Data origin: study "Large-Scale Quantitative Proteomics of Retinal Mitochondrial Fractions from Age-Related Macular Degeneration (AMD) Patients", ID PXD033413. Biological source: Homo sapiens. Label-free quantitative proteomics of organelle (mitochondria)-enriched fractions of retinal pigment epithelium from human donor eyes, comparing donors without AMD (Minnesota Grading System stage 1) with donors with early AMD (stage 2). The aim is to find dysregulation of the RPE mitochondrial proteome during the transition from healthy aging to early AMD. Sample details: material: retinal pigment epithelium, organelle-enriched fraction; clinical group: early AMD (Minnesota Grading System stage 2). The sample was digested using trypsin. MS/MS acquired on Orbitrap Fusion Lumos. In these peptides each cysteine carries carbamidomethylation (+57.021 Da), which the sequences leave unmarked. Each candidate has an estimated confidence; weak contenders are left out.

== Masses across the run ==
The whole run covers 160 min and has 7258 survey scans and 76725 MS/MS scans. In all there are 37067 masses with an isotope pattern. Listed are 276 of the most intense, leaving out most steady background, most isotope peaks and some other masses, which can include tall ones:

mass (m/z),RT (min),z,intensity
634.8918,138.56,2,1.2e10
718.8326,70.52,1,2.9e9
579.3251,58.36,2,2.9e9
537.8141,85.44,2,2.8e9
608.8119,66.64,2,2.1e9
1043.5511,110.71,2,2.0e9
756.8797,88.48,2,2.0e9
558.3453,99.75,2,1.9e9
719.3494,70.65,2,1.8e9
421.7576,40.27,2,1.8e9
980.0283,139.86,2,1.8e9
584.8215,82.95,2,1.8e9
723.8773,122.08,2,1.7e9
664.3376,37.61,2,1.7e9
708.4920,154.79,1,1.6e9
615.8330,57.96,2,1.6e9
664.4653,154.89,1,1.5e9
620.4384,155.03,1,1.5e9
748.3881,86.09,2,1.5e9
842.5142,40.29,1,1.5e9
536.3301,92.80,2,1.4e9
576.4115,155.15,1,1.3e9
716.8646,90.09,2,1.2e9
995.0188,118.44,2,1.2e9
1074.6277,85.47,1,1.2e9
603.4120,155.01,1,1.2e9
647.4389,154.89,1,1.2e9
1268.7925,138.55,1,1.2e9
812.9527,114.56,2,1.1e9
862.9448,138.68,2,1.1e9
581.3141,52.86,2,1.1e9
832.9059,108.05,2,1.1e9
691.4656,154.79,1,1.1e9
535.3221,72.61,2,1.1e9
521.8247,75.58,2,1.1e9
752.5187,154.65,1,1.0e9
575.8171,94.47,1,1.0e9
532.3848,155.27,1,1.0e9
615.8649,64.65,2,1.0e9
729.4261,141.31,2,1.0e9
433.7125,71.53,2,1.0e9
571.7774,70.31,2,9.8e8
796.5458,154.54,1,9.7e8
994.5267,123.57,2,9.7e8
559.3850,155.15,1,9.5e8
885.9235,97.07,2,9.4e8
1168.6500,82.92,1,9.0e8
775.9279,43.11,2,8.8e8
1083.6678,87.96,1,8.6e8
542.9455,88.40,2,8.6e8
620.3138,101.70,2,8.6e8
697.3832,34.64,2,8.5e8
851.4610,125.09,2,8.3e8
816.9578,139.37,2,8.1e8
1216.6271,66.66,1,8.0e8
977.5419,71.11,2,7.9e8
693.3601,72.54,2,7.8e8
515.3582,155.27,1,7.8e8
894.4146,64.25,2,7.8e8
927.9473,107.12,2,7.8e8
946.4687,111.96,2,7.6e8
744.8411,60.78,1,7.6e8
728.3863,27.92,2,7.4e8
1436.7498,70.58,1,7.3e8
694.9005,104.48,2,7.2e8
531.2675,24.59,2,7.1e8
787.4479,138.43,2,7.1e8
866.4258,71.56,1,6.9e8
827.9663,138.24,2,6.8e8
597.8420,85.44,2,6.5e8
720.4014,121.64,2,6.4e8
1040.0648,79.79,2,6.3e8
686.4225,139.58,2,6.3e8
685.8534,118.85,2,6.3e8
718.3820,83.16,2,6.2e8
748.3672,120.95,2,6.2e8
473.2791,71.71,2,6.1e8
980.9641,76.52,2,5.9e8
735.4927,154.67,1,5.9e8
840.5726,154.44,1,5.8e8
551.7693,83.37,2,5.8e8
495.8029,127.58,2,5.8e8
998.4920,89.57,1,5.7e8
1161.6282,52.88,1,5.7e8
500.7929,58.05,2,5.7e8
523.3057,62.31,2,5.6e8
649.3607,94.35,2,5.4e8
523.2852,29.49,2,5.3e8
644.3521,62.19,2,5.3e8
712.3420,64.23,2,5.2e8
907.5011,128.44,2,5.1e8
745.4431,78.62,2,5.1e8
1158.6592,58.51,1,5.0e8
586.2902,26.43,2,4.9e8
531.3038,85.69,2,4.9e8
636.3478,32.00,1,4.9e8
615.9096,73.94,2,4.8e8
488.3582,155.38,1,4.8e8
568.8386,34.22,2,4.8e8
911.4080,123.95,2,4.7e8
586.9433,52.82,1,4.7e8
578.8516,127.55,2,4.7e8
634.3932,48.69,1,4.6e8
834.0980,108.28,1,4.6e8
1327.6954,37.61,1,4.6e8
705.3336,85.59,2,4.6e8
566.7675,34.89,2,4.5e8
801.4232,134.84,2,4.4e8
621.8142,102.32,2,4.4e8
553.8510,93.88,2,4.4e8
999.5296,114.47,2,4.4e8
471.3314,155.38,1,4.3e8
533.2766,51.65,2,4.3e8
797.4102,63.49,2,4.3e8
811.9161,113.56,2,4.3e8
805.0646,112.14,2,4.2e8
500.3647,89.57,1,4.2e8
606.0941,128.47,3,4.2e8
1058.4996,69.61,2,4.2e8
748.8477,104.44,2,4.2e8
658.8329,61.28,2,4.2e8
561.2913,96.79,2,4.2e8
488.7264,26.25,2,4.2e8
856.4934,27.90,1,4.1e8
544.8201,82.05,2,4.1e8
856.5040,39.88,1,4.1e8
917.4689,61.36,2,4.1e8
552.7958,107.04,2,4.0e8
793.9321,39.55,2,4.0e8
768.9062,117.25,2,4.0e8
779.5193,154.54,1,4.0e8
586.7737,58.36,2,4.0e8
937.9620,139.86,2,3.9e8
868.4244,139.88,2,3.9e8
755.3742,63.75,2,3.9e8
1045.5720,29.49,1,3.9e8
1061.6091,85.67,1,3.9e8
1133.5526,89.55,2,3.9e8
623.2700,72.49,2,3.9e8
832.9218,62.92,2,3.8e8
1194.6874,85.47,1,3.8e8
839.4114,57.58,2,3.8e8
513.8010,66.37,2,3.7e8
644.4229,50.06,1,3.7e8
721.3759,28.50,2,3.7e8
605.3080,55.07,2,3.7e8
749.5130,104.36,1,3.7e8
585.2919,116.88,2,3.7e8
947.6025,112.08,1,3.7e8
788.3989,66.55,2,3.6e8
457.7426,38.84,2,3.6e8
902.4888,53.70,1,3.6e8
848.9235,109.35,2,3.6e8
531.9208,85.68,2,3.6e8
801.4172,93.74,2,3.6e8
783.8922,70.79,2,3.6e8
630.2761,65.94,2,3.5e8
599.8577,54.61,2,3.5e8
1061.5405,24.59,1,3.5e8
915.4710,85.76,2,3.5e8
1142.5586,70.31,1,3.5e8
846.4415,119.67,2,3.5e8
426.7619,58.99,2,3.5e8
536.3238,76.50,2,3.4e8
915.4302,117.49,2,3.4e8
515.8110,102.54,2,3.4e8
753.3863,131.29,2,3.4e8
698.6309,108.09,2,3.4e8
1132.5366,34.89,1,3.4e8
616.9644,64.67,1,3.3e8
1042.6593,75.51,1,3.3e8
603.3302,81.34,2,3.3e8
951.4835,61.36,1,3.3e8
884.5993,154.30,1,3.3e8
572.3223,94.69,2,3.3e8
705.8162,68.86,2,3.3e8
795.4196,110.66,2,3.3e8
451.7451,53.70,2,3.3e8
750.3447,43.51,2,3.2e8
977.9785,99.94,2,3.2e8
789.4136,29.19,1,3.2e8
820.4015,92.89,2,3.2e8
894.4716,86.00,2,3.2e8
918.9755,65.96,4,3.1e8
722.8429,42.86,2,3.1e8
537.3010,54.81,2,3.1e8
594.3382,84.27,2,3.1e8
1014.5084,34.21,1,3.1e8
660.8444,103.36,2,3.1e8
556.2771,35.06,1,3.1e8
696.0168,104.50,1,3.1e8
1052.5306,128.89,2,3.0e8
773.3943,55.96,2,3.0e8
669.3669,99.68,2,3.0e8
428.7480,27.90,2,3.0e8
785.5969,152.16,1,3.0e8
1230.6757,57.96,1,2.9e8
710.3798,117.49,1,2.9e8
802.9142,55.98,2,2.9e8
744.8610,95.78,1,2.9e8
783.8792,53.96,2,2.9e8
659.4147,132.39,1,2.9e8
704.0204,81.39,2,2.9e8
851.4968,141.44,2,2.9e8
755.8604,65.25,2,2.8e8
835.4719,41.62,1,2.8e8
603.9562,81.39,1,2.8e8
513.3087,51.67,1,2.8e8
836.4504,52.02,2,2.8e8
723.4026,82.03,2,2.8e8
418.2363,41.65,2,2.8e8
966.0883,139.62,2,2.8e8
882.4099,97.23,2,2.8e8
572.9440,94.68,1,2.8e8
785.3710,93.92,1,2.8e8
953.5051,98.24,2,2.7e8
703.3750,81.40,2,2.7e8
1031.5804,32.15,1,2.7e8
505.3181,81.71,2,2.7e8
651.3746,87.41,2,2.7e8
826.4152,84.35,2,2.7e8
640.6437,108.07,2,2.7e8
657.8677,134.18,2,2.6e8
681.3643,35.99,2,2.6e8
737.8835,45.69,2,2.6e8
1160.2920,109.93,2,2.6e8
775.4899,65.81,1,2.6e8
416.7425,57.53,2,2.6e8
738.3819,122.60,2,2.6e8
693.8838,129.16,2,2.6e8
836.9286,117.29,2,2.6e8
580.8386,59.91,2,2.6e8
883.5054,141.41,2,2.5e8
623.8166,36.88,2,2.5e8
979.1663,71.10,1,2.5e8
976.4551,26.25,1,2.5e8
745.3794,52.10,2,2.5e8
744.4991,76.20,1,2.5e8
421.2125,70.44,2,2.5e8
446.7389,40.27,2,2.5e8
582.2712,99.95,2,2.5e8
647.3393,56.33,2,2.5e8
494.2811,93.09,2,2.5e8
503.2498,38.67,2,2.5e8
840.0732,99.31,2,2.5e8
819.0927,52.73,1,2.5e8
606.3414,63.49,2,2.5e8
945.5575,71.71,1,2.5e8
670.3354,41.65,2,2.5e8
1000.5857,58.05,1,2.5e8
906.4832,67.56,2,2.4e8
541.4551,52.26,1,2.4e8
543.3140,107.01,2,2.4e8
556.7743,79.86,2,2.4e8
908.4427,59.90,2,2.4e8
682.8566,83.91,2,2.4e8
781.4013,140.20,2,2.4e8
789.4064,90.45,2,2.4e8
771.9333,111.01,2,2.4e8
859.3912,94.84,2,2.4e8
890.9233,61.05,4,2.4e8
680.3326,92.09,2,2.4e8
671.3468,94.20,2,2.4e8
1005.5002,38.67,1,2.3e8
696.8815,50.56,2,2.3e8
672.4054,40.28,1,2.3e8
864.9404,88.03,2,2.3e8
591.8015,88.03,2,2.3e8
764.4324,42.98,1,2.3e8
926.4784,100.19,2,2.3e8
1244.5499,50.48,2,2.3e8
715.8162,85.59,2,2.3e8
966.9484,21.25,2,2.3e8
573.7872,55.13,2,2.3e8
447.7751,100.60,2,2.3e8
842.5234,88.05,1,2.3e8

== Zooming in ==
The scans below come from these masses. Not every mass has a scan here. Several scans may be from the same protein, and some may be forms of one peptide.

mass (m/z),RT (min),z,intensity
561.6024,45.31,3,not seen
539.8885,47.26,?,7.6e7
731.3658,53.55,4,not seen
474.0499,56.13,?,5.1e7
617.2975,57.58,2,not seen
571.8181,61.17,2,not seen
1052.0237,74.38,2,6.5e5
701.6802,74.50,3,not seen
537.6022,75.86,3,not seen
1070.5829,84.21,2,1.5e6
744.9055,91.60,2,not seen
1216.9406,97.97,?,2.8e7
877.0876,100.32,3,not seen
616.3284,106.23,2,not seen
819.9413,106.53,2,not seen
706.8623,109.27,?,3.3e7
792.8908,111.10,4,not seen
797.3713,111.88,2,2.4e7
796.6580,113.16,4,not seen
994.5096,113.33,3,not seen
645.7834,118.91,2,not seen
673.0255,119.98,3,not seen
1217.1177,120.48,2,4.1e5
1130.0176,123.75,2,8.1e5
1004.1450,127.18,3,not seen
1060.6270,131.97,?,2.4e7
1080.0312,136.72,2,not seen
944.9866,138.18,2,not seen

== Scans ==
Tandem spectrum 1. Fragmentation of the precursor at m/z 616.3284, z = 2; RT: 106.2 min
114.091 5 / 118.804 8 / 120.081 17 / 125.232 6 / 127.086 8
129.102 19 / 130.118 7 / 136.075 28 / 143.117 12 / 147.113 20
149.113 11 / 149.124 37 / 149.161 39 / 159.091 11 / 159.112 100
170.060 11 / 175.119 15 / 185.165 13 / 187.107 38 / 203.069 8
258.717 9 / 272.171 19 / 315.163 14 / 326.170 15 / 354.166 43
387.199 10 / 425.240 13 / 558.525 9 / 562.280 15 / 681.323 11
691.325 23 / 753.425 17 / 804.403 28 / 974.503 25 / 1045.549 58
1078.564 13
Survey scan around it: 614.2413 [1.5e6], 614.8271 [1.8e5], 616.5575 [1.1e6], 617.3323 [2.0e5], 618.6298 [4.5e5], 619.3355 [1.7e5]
Peptide matches: {"SVAGILEHMFK": "almost certain"}
Peak annotations:
a2	159.112
y9	1045.549
b2	187.107
y6	804.403
y8	974.503
y5	691.325
y1	147.113
y1-H2O	129.102
immonium F	120.081
y4	562.280
b4	315.163

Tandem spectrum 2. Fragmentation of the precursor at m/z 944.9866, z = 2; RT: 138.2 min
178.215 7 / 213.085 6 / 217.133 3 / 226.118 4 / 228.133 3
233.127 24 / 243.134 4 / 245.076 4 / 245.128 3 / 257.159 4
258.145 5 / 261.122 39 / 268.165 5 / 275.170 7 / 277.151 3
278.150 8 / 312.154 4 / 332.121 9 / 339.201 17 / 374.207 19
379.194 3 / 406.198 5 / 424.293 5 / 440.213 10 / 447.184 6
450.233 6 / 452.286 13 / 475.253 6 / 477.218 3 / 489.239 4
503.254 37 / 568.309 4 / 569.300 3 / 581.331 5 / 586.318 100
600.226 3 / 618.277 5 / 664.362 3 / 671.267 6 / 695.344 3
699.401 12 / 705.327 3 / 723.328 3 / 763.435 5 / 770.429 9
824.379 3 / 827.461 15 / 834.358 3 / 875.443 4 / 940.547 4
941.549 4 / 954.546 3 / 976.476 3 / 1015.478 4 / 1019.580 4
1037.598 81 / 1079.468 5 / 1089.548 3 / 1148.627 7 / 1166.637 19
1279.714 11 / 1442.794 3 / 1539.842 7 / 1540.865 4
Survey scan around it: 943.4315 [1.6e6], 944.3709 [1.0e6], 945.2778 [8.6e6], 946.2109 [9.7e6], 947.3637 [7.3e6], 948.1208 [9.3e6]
Peptide matches: {"DSFPYLEPLGAIPDVQK": "almost certain"}
Peak annotations:
y5	586.318
y10	1037.598
int PY	261.122
int PY-CO	233.127
int PYL	374.207
y11	1166.637
int PLGA	339.201
y8	827.461
int PLGAI	452.286
y6	699.401
y12	1279.714
int PDVQ	440.213
b3-H2O	332.121
y7	770.429
y2	275.170
y11-H2O	1148.627
y14	1539.842
int PD	213.085
b4	447.184
y2-NH3	258.145
int PLG	268.165
int YLE	406.198
int PDV	312.154
y9 isotope	941.549
y2-H2O	257.159
y10-H2O	1019.580
y9	940.547
y5-H2O	568.309
int LE	243.134
y13	1442.794
b6	723.328
y5-NH3	569.300
int VQ	228.133
int YL	277.151
int FP	245.128
int FP-CO	217.133
b6-H2O	705.327
b7-H2O	834.358

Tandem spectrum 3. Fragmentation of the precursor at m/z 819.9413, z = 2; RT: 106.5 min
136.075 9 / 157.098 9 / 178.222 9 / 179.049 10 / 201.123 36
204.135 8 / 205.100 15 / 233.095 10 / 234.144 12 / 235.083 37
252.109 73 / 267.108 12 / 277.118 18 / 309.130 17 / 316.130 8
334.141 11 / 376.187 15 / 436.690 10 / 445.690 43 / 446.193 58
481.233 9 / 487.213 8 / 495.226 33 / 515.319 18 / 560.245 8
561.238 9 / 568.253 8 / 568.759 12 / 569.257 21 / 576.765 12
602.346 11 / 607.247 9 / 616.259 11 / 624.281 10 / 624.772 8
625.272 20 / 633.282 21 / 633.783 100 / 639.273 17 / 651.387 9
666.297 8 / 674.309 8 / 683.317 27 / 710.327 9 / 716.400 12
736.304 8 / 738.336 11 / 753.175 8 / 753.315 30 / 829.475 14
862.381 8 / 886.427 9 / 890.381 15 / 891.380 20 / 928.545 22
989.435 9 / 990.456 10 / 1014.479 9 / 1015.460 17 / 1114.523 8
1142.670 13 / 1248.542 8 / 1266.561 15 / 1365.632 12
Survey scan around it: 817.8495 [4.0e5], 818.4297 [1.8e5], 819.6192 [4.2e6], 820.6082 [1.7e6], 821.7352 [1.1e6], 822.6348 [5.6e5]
Peptide matches: {"TMTYTIVLNSPLTGK": "highly likely"}
Peak annotations:
y9	928.545
y5	515.319
a2	205.100
y8	829.475
y11	1142.670
y7	716.400
y6	602.346
b3	334.141
b2	233.095
immonium Y	136.075
b3-H2O	316.130
y2	204.135

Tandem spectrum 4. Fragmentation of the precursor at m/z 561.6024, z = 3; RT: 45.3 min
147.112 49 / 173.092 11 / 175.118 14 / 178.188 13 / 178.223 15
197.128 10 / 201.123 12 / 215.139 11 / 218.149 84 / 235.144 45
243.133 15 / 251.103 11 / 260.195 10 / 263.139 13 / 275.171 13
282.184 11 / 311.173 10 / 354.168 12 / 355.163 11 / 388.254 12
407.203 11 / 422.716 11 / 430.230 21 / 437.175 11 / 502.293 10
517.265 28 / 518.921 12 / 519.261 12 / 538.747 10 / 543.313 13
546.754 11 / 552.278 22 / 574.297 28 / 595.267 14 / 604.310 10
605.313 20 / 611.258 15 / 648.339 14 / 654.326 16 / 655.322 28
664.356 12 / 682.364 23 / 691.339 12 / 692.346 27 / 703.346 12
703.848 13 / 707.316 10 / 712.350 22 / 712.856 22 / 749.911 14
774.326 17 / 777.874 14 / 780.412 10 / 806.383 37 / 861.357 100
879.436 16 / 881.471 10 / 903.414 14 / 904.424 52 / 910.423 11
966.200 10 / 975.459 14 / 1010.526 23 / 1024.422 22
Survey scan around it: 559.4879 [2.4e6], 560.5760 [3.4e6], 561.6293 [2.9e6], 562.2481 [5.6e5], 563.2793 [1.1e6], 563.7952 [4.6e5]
Peptide matches: {"AGMEFHEELHNLGAK": "almost certain"}
Peak annotations:
y2	218.149
y1	147.112
y14++	806.383
y10++	574.297
y9	1010.526
y12++ isotope	712.856
y12++	712.350
y13++	777.874
y3	275.171
y12-H2O++ isotope	703.848
y2-NH3	201.123
y12-H2O++	703.346
y4	388.254
y5	502.293

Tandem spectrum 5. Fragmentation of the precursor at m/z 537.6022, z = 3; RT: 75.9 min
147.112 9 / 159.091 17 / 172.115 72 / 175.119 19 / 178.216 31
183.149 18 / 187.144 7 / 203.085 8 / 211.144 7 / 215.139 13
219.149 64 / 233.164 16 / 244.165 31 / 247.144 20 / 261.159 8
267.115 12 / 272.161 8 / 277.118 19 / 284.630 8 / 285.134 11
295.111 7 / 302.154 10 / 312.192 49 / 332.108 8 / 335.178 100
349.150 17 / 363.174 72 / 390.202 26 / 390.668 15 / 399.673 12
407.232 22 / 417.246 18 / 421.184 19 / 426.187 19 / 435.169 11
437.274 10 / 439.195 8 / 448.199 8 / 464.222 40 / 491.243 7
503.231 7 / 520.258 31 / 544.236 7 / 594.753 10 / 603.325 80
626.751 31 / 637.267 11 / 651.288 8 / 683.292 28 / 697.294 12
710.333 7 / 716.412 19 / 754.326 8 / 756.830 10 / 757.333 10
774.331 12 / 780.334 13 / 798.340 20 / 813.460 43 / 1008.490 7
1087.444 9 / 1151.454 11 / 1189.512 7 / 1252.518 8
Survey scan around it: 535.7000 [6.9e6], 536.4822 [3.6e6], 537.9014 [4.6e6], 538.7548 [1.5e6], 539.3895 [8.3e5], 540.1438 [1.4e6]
Peptide matches: {"PEGHFETPIWIER": "almost certain"}
Peak annotations:
y4	603.325
int TPI	312.192
y6	813.460
y6++	407.232
b7	798.340
y1	175.119
y5	716.412
b4	421.184
y3	417.246
b6++	349.150
immonium W	159.091
b7-H2O++	390.668
b7-H2O	780.334
b6	697.294
b7++	399.673
b8++	448.199
b8-H2O++	439.195
b5++	284.630

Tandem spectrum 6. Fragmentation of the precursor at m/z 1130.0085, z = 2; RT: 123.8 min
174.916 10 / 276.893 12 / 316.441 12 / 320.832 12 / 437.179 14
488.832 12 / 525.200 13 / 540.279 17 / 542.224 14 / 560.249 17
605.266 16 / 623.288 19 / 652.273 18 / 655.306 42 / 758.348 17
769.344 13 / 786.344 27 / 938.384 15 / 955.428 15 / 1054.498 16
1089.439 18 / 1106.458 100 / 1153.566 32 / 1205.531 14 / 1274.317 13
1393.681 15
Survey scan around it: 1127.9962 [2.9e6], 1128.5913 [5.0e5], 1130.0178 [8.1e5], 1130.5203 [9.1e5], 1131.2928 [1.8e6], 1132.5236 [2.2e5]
Peptide matches: {"DPSQNINWVVPEGGGGPAYNGM": "highly likely"}
Peak annotations:
y12	1106.458
b6	655.306
b10	1153.566
y6	652.273
y12-NH3	1089.439
int PSQNI	540.279
b9	1054.498
b8	955.428
b5	542.224
y13	1205.531
b7	769.344
b5-NH3	525.200

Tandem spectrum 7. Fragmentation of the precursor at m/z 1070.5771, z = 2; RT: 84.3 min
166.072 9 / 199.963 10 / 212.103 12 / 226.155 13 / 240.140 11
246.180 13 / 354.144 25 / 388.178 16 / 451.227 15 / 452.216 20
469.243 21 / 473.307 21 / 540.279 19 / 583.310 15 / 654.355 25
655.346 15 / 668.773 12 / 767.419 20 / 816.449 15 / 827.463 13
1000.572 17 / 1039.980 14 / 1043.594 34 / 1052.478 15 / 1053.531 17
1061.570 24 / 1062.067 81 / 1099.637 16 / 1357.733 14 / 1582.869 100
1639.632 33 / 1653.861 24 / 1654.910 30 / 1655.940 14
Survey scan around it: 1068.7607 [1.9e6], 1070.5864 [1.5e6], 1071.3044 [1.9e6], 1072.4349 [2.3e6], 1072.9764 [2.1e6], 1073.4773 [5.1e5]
Peptide matches: {"QTASVAPKEEVAILDDNLVK": "almost certain"}
Peak annotations:
y14	1582.869
prec-NH3++	1062.067
b13-NH3++	654.355
prec-H2O++	1061.570
b5-H2O	469.243
y4	473.307
b6-H2O	540.279
y9	1000.572
y10	1099.637
b4	388.178
int PKEEV	583.310
y7	816.449
b7	655.346
y12	1357.733
y15++	827.463
y2	246.180
int PK	226.155
b2-H2O	212.103

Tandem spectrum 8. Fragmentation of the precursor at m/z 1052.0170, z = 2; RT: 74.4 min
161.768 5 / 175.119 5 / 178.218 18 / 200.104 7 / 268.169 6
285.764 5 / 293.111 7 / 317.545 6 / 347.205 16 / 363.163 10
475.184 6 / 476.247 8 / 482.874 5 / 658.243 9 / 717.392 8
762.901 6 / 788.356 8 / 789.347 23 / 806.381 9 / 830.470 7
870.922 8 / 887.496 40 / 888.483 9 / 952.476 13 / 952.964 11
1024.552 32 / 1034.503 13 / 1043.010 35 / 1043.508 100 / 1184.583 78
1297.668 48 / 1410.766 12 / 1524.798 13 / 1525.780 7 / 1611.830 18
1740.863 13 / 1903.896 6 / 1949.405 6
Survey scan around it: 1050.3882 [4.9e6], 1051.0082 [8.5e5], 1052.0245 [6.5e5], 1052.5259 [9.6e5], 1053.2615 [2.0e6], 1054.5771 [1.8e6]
Peptide matches: {"QAYESNLICHGLQLEATR": "almost certain"}
Peak annotations:
prec-NH3++	1043.508
y10	1184.583
y11	1297.668
y8	887.496
prec-H2O++	1043.010
y9	1024.552
b7-NH3	789.347
y14	1611.830
y3	347.205
y16++	952.476
y13	1524.798
y15	1740.863
y12	1410.766
b3	363.163
b7	806.381
y6	717.392
b7-H2O	788.356
y4	476.247
y15++	870.922
int YE	293.111
b2	200.104
y7	830.470
y13++	762.901
y16	1903.896
b4-NH3	475.184
y1	175.119

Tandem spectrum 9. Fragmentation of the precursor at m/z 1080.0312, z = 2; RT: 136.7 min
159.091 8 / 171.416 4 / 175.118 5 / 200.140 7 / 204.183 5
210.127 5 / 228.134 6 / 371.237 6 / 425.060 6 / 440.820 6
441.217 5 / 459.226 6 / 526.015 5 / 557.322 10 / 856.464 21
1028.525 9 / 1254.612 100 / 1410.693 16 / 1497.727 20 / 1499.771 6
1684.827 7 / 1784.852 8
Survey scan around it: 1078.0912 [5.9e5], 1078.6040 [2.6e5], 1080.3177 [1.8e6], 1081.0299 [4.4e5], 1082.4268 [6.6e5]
Peptide matches: {"QVFTWSGVPEGDGLEWPVR": "almost certain"}
Peak annotations:
y11	1254.612
y7	856.464
y14	1497.727
y13	1410.693
y4	557.322
y9	1028.525
y16	1784.852
immonium W	159.091
a2	200.140
b2	228.134
y3	371.237
b4-NH3	459.226
y1	175.118
b2-H2O	210.127

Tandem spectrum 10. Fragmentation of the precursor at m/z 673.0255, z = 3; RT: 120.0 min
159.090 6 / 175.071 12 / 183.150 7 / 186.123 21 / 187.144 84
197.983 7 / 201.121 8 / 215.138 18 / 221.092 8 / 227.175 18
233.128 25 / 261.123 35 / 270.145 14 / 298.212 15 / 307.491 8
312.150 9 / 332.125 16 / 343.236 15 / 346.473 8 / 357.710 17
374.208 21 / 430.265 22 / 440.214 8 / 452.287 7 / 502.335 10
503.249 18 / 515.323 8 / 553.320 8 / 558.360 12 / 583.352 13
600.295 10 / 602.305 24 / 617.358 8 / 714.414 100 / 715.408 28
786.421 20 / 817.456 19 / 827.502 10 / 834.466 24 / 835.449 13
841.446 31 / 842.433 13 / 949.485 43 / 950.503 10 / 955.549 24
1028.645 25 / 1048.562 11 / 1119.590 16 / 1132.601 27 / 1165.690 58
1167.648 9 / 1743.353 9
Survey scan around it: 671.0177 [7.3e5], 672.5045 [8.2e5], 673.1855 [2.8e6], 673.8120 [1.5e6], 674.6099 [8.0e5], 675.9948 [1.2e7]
Compared with scan 2, the neutral mass is about 128.10 Da heavier. Shifted by that mass: that scan's y5 to 714.414 (y6 here), y6 to 827.502 (y7 here), y8 to 955.549 (y9 here), y10 to 1165.690 (y11 here).
Peptide matches: {"DSFPYLEPLGAIPDVQKK": "highly likely"}
Peak annotations:
y6	714.414
y11	1165.690
y15++	834.466
y9	955.549
int PYL	374.208
int PYLE	503.249
y6++	357.710
b3-H2O	332.125
y11++	583.352
a2	175.071
y4	502.335
y7	827.502
int PDVQ	440.214
y5	617.358
int PLGAI	452.287

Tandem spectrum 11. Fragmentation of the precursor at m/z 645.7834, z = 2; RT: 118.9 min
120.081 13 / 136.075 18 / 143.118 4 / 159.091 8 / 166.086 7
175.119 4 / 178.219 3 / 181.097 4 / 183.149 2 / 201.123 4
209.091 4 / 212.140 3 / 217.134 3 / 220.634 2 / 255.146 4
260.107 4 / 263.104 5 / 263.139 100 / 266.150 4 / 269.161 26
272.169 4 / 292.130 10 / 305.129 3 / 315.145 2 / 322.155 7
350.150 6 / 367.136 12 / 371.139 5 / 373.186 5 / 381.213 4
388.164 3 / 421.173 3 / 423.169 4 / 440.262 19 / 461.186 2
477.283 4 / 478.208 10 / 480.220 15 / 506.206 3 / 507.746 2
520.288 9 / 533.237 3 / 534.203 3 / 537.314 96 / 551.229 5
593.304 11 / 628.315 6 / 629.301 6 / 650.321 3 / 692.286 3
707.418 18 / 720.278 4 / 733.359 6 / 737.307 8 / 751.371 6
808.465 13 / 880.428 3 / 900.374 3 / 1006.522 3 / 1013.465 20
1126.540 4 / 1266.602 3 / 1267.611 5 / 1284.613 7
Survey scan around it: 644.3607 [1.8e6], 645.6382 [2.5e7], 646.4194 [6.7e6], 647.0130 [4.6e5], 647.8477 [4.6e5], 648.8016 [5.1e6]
Peptide matches: {"WYQMGAYQPF": "almost certain"}
Peak annotations:
y2	263.139
immonium Y	136.075
immonium F	120.081
b3	478.208
int GAY	292.130
b6	737.307
immonium W	159.091
a2	322.155
y1	166.086
b2	350.150
y3-H2O	373.186
int MGA	260.107
b6-NH3	720.278
int YQM	423.169
int QMGA	388.164
b7	900.374
b3-NH3	461.186

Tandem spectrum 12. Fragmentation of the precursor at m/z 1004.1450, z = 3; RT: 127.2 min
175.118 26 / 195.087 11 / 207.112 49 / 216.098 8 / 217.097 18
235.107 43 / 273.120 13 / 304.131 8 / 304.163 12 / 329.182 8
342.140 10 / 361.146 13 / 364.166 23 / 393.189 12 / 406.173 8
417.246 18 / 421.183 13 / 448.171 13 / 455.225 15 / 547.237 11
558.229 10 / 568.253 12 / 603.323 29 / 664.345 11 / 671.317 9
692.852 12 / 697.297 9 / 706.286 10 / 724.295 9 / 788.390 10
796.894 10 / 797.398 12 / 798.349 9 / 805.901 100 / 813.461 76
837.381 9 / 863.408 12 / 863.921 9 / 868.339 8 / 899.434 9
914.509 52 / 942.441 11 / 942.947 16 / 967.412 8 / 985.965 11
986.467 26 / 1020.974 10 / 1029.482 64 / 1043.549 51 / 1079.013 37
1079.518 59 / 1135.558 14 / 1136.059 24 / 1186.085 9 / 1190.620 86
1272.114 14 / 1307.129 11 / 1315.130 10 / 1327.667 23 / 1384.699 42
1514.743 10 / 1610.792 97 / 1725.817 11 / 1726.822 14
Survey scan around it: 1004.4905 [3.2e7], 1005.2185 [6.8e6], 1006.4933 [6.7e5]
Compared with scan 5, this peptide measures about 1399.63 Da heavier. The peaks in common include that scan's y1, y3, y4 and y6.
Peptide matches: {"FSFSGNTLVSSSADPEGHFETPIWIER": "almost certain"}
Peak annotations:
y13++	805.901
y13	1610.792
y9	1190.620
y6	813.461
y18++	1029.482
y19++ isotope	1079.518
y7	914.509
y8	1043.549
a2	207.112
b2	235.107
y11	1384.699
y19++	1079.013
y4	603.323
y17++ isotope	986.467
y1	175.118
y20++ isotope	1136.059
y10	1327.667
b3-H2O	364.166
y3	417.246
b2-H2O	217.097
y16++ isotope	942.947
y20++	1135.558
y14 isotope	1726.822
int PEGH	421.183
int GNT	273.120
y13-NH3++	797.398
y11++	692.852
y2	304.163
y14++	863.408
int PEGHF	568.253
y14	1725.817
y17++	985.965
int GH	195.087
y10++	664.345
y16++	942.441
y13-H2O++	796.894
y18-NH3++	1020.974
y24++	1315.130
int PEGHFE	697.297
y21++	1186.085
b8-NH3	837.381
b7-NH3	724.295
int NT	216.098
int NTL	329.182
int FSGN	406.173

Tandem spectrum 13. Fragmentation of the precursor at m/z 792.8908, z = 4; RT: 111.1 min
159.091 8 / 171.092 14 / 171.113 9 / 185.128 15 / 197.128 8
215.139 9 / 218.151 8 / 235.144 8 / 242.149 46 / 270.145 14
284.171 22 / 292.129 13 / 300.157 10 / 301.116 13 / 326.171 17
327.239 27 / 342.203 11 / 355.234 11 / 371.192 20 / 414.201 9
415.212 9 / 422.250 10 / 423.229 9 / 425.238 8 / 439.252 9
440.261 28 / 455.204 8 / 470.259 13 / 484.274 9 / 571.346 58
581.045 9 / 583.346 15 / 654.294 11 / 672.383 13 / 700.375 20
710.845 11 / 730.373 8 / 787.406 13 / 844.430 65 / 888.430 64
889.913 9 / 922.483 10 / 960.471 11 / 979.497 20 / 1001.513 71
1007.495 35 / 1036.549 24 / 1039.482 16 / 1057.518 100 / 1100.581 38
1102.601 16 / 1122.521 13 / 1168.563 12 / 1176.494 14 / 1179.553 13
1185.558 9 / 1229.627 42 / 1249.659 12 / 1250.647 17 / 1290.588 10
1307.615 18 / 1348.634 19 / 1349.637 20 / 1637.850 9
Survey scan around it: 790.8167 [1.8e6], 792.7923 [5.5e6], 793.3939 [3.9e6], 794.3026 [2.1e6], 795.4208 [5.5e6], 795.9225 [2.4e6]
Peptide matches: {"RPVSPYSGYN(+0.98)GQLLTSVYQPTEMALMHK": "almost certain"}
Peak annotations:
y9	1057.518
b8	844.430
b9	1007.495
b4	440.261
y2	284.171
a9	979.497
b6	700.375
y11 isotope	1349.637
y11	1348.634
a6	672.383
int N(+0.98)GQ	301.116
b7	787.406
b11	1179.553
b10	1122.521
b13++	710.845
y8	960.471
int QLL	355.234
b4-H2O	422.250
y16-H2O++	922.483
y3	415.212
b8-NH3++	414.201
y6	730.373

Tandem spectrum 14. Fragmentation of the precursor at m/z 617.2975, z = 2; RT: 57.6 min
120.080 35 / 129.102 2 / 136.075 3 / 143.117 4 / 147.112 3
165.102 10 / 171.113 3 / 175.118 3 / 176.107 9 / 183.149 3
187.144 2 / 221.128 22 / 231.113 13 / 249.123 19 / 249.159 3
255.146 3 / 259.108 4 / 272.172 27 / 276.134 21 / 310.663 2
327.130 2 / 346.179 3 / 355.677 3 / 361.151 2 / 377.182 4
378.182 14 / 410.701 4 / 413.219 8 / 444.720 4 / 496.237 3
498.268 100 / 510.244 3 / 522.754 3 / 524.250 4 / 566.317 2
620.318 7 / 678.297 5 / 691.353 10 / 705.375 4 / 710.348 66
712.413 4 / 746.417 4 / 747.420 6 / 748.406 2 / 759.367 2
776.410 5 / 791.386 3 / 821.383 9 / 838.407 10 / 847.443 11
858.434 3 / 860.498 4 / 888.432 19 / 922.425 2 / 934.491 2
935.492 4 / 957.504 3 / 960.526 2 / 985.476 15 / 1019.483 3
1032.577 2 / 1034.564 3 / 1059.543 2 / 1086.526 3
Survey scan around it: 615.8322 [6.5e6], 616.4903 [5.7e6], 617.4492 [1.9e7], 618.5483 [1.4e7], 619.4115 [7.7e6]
Peptide matches: {"FTFQPDPEPR": "almost certain"}
Peak annotations:
y4	498.268
y6	710.348
immonium F	120.080
y2	272.172
a2	221.128
int FQ	276.134
b2	249.123
y8	985.476
b3-H2O	378.182
b2-H2O	231.113
y7	838.407
y7-NH3	821.383
b4	524.250
y7-H2O++	410.701
int TFQ	377.182
y1	175.118
y2-NH3	255.146
y6++	355.677
y9	1086.526

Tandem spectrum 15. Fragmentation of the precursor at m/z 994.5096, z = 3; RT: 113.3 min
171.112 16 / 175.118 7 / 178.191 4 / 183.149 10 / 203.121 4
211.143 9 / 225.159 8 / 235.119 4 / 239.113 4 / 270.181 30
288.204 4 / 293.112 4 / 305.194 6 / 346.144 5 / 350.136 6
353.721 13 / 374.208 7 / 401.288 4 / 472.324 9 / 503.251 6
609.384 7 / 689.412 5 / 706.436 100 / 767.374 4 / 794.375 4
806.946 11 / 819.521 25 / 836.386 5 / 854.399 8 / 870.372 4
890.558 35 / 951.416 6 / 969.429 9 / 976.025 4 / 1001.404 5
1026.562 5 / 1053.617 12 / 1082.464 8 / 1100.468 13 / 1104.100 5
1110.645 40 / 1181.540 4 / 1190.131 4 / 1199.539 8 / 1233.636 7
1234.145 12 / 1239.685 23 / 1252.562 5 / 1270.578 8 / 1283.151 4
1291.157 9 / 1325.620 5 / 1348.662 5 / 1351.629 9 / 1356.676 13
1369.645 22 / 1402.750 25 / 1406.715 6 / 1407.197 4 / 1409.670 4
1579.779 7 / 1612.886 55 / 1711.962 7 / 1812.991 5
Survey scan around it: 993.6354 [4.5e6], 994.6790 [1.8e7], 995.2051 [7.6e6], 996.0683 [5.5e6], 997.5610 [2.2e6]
Peptide matches: {"GIVMDSGDGVTHTVPIYEGYALPHAILR": "almost certain"}
Peak annotations:
y6	706.436
y14	1612.886
y10	1110.645
y8	890.558
b3	270.181
y7	819.521
y12	1402.750
y11	1239.685
b14	1369.645
b2	171.112
y25++	1356.676
y6++	353.721
y9	1053.617
y23++ isotope	1234.145
y14++	806.946
int PI-CO	183.149
y4	472.324
y24++	1291.157
int PI	211.143
b14-H2O	1351.629
b13	1270.578
y15	1711.962
y5	609.384
b16	1579.779
y1	175.118
y23++	1233.636
int PIY	374.208
y5++	305.194
int PIYE	503.251
int YEG	350.136
int VMD	346.144
y20++	1104.100
y16	1812.991
b13-H2O	1252.562
y6-NH3	689.412
y3	401.288
int PH	235.119
y22++	1190.131
y2	288.204
int YE	293.112
int TH	239.113

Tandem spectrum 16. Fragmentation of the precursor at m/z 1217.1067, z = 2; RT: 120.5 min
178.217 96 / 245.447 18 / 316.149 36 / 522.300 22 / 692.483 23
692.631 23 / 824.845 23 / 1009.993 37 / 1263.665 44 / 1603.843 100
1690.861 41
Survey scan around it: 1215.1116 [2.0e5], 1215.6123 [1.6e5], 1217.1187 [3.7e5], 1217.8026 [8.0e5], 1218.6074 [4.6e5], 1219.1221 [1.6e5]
Peptide matches: {"VTDVPCASPGSVAGLDLSQVTFGR": "about even"}
Peak annotations:
y16	1603.843
y12	1263.665
y17	1690.861
y20++	1009.993
b3	316.149

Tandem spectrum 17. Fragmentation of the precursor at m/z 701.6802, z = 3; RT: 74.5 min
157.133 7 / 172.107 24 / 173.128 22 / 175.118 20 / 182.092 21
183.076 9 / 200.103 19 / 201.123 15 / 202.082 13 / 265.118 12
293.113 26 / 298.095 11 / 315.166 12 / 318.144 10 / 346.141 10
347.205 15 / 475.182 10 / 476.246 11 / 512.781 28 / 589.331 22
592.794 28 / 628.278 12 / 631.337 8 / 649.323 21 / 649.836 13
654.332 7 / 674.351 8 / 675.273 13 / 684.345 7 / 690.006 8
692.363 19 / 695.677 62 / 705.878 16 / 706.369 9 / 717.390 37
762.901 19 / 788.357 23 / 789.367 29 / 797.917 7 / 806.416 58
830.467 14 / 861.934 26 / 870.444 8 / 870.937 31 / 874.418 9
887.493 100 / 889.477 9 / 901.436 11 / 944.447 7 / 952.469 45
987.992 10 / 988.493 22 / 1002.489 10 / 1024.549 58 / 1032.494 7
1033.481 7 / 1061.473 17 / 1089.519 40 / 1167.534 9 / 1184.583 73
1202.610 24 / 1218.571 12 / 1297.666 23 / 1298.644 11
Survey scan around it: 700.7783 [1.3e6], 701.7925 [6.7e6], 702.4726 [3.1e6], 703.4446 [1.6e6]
Same neutral mass as scan 8, at another charge and at about the same time. Shared peaks include scan 8's y7, y8, y9, y10, y11, y13++, y15++ and y16++.
Peptide matches: {"QAYESNLICHGLQLEATR": "almost certain"}
Peak annotations:
y8	887.493
y10	1184.583
prec-H2O+++	695.677
y14++	806.416
y9	1024.549
y16++	952.469
y6	717.390
y15++	870.937
y9++	512.781
y10++	592.794
y15-H2O++	861.934
int YE	293.113
a2	172.107
y11	1297.666
b7-H2O	788.357
y5	589.331
y17++ isotope	988.493
b2-H2O	182.092
y1	175.118
b2	200.103
y13++	762.901
b9-H2O	1061.473
y12++	705.878
y3	347.205
y7	830.467
b6-H2O	675.273
int SN	202.082
int SNL	315.166
b11-H2O++	628.278
int YE-CO	265.118
b8-H2O	901.436
int CH	298.095
y4	476.246
y17++	987.992
b3-NH3	346.141
b4-NH3	475.182
b2-NH3	183.076

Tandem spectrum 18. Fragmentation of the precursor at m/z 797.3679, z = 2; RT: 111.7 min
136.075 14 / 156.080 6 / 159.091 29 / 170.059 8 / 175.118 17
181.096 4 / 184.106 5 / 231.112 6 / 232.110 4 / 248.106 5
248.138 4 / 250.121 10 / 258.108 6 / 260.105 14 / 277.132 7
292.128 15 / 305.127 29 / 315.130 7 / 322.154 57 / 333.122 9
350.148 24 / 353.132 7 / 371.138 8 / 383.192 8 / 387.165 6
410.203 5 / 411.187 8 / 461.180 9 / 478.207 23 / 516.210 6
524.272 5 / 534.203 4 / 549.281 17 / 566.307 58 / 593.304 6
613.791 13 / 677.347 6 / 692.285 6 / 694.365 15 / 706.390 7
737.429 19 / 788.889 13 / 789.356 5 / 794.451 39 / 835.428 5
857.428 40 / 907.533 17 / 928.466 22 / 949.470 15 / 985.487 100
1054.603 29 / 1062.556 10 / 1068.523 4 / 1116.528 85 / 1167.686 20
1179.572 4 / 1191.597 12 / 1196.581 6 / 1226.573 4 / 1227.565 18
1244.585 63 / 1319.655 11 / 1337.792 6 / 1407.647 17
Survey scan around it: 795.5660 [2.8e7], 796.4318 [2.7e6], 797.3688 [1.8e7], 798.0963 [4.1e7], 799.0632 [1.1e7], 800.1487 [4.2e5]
Against scan 11, this peptide measures about 303.17 Da heavier. Recurring here: that scan's b2 and b3. Moved by the same mass: scan 11's y2 to 566.307 (y4 here).
Peptide matches: {"WYQMGAYQPFFR": "almost certain"}
Peak annotations:
y8	985.487
y9	1116.528
y10	1244.585
y4	566.307
a2	322.154
y6	857.428
immonium W	159.091
b2	350.148
b3	478.207
y7	928.466
y10-NH3	1227.565
y4-NH3	549.281
y11	1407.647
y1	175.118
y5	694.365
int YQ	292.128
int QM	260.105
immonium Y	136.075
b3-NH3	461.180
int QM-CO	232.110
Probable co-eluting peptide: QFQELNELAEFAR, charge 2, m/z 797.90; its peaks: y5 593.304, y6 706.390, y7 835.428, y8 949.470, y9 1062.556, y10 1191.597, y11 1319.655

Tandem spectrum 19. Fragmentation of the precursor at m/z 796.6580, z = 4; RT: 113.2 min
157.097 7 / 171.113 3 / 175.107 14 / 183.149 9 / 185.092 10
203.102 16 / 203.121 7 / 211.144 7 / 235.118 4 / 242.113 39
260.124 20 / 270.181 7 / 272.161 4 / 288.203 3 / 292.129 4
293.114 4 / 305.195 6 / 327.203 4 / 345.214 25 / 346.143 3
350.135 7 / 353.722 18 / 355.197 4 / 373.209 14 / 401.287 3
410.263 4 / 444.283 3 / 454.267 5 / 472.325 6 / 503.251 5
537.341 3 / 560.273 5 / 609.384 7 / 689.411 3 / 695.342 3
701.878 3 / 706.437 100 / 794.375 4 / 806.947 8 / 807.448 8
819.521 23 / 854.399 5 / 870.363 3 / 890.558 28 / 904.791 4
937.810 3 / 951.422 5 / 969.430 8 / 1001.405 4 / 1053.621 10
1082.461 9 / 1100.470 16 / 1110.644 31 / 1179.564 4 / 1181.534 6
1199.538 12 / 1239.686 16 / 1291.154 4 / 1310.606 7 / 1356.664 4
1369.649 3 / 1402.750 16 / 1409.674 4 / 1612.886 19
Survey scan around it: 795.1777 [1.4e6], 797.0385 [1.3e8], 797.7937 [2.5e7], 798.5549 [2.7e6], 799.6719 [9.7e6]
Against scan 15, this peptide measures about 202.10 Da heavier. The peaks in common include scan 15's y8, y9, y10, y11, y12, y14, y14++ and y24++. Shifted by that mass: scan 15's b2 to 373.209 (b4 here).
Peptide matches: {"TTGIVMDSGDGVTHTVPIYEGYALPHAILR": "almost certain"}
Peak annotations:
y6	706.437
b3-H2O	242.113
y10	1110.644
y8	890.558
a4	345.214
y7	819.521
b3	260.124
y14	1612.886
y6++	353.722
y11	1239.686
b2	203.102
y12	1402.750
a2	175.107
b4	373.209
b2-H2O	185.092
y9	1053.621
int PI-CO	183.149
y14++ isotope	807.448
y14++	806.947
int YEG	350.135
int GV	157.097
y5	609.384
int PI	211.144
int GIV	270.181
y4	472.325
y5++	305.195
int PIYE	503.251
b5-H2O	454.267
int PIYEG	560.273
int YE	293.114
y24++	1291.154
int PH	235.118
y25+++	904.791
int TGI	272.161
b4-H2O	355.197
y7++	410.263
int GYA	292.129
b26++	1356.664
y12++	701.878
y3	401.287
y26+++	937.810
int VMD	346.143
int GI	171.113
y2	288.203
y6-NH3	689.411

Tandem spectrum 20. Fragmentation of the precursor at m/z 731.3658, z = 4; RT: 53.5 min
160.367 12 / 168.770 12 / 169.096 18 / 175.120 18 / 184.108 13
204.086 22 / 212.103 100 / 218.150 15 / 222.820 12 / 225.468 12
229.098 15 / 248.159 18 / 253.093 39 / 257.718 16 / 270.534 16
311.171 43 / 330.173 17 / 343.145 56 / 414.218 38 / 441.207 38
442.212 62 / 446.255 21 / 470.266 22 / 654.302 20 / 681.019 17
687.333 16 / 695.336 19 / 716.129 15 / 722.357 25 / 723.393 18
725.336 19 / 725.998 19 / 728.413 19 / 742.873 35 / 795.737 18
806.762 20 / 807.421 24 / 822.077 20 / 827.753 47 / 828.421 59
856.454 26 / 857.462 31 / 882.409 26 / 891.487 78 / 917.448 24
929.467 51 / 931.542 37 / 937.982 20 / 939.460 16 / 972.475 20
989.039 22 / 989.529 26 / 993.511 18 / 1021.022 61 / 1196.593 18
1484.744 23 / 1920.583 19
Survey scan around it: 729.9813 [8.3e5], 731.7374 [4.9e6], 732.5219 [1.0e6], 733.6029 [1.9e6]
Peptide matches: {"MPNVPNTQPAIM(+15.99)KPTEEHPAYTQIAK": "highly likely"}
Peak annotations:
y8	891.487
b4	442.212
y18++	1021.022
b3	343.145
y22+++	827.753
int PNV	311.171
a4	414.218
int PNTQ	441.207
y13++	742.873
b8	882.409
y13	1484.744
y8++	446.255
y6	723.393
y18+++	681.019
b2	229.098
y2	218.150

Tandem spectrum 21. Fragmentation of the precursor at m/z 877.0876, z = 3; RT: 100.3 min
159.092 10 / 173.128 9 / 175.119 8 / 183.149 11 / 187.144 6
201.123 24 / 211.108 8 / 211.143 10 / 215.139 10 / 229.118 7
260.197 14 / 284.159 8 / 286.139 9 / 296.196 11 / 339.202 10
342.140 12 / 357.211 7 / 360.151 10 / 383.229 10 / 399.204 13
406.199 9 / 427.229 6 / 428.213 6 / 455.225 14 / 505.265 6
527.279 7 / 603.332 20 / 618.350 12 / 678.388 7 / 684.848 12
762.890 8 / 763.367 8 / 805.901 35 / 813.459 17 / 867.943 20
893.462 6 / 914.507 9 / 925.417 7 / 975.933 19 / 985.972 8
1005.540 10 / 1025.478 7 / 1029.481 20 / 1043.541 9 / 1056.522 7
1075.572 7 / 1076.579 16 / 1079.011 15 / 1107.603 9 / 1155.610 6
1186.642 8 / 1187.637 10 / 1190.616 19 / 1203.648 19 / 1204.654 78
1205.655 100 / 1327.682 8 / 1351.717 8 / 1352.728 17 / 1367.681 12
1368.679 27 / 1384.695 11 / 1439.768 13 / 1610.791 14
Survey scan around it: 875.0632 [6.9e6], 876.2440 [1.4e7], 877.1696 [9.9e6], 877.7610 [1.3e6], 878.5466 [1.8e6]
Against scan 12, the neutral mass is about 381.17 Da lighter. The peaks in common include that scan's y9, y10, y11, y13, y13++, y17++, y18++ and y19++.
Peptide matches: {"SGNTLVSSSADPEGHFETPIWIER": "almost certain"}
Peak annotations:
y13++	805.901
y18++	1029.481
y9	1190.616
y6	813.459
y19++	1079.011
b5-H2O	455.225
y13	1610.791
b4-H2O	342.140
y11-NH3	1367.681
y11	1384.695
b4	360.151
immonium W	159.092
y8	1043.541
y7	914.507
y17++	985.972
y10	1327.682
y1	175.119

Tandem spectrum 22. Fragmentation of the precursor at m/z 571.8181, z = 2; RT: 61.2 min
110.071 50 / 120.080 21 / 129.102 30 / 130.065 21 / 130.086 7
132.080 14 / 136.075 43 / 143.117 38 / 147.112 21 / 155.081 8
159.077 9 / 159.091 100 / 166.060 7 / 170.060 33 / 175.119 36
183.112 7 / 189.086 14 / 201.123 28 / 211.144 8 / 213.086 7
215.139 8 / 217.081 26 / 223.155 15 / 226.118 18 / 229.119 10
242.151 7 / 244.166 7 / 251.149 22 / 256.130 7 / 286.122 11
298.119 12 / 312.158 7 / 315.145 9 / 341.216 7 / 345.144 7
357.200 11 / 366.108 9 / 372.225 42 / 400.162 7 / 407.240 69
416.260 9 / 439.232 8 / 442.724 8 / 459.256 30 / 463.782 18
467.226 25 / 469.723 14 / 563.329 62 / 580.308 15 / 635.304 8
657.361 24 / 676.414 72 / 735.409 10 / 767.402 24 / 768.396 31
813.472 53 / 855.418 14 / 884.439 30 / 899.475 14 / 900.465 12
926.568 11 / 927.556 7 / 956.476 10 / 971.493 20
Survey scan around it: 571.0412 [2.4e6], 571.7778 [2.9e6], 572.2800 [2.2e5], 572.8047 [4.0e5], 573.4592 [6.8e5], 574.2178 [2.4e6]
Peptide matches: {"SEIHLFLQR": "almost certain"}
Peak annotations:
y5	676.414
y6++	407.240
y4	563.329
y6	813.472
immonium H	110.071
y1	175.119
b2	217.081
b4	467.226
immonium F	120.080
y7++	463.782
b5	580.308
a2	189.086
y3	416.260
a4	439.232
b3-H2O	312.158

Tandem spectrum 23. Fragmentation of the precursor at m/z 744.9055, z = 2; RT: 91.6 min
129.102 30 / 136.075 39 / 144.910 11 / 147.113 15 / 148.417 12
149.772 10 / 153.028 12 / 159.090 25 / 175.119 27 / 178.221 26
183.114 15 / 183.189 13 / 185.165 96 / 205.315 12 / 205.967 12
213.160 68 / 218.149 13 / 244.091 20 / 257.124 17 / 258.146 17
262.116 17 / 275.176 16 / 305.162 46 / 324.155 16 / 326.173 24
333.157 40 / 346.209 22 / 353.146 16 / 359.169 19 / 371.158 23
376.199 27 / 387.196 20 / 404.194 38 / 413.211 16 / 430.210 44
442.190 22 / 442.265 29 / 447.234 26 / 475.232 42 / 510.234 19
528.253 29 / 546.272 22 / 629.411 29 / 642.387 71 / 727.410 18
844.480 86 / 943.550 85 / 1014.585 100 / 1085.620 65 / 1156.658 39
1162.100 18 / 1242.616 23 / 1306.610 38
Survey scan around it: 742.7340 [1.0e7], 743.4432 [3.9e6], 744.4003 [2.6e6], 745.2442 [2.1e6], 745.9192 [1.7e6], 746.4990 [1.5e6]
Peptide matches: {"AGGFAAAVTTPLDVAK": "almost certain"}
Peak annotations:
y10	1014.585
y8	844.480
y9	943.550
y6	642.387
y11	1085.620
a4	305.162
b6	475.232
b4	333.157
y12	1156.658
b5	404.194
y1-H2O	129.102
b7-H2O	528.253
a5	376.199
a6	447.234
int PLD	326.173
b7	546.272
y1	147.113
y2	218.149

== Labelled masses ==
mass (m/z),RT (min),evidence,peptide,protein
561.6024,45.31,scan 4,AGMEFHEELHNLGAK,PLCL1
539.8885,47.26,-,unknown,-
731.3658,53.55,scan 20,MPNVPNTQPAIM(+15.99)KPTEEHPAYTQIAK,SCAMP1
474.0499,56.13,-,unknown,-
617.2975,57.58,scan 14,FTFQPDPEPR,BCKDHB
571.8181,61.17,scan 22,SEIHLFLQR,SKIC2
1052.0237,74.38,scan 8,QAYESNLICHGLQLEATR,ANO6
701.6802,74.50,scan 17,QAYESNLICHGLQLEATR,ANO6
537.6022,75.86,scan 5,PEGHFETPIWIER,GANAB
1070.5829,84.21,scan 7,QTASVAPKEEVAILDDNLVK,SLC5A5
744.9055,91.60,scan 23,AGGFAAAVTTPLDVAK,SLC25A26
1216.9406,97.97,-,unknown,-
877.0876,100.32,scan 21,SGNTLVSSSADPEGHFETPIWIER,GANAB
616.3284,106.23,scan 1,SVAGILEHMFK,SARM1
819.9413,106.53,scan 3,TMTYTIVLNSPLTGK,GRAMD1C
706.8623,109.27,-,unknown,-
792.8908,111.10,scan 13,RPVSPYSGYN(+0.98)GQLLTSVYQPTEMALMHK,GPRC5C
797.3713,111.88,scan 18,WYQMGAYQPFFR,GANAB
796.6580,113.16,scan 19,TTGIVMDSGDGVTHTVPIYEGYALPHAILR,ACTG1 (or a close relative)
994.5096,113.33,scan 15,GIVMDSGDGVTHTVPIYEGYALPHAILR,ACTG1 (or a close relative)
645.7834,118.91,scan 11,WYQMGAYQPF,GANAB
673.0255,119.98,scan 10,DSFPYLEPLGAIPDVQKK,PLCL1
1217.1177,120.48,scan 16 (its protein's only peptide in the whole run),VTDVPCASPGSVAGLDLSQVTFGR (uncertain),"NYX, if the peptide is right (rests on one peptide)"
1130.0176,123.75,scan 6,DPSQNINWVVPEGGGGPAYNGM,ETFDH
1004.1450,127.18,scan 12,FSFSGNTLVSSSADPEGHFETPIWIER,GANAB
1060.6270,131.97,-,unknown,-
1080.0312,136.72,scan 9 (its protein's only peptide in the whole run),QVFTWSGVPEGDGLEWPVR,ZDHHC6 (rests on one peptide)
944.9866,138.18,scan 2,DSFPYLEPLGAIPDVQK,PLCL1

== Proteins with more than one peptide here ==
- Scans 2, 4 and 10: 3 peptides of Inactive phospholipase C-like protein 1 (PLCL1, Q15111). These scans cover residues 949-966 and 998-1012 of its 1095 residues.
- Scans 5, 11, 12, 18 and 21: 5 peptides of Neutral alpha-glucosidase AB (GANAB, Q14697). These scans cover residues 663-674 and 865-891 of its 944 residues.
- Scans 15 and 19: 2 peptides of Actin, cytoplasmic 2 (ACTG1, P63261). These scans cover residues 148-177 of its 375 residues. Each could also come from a close relative.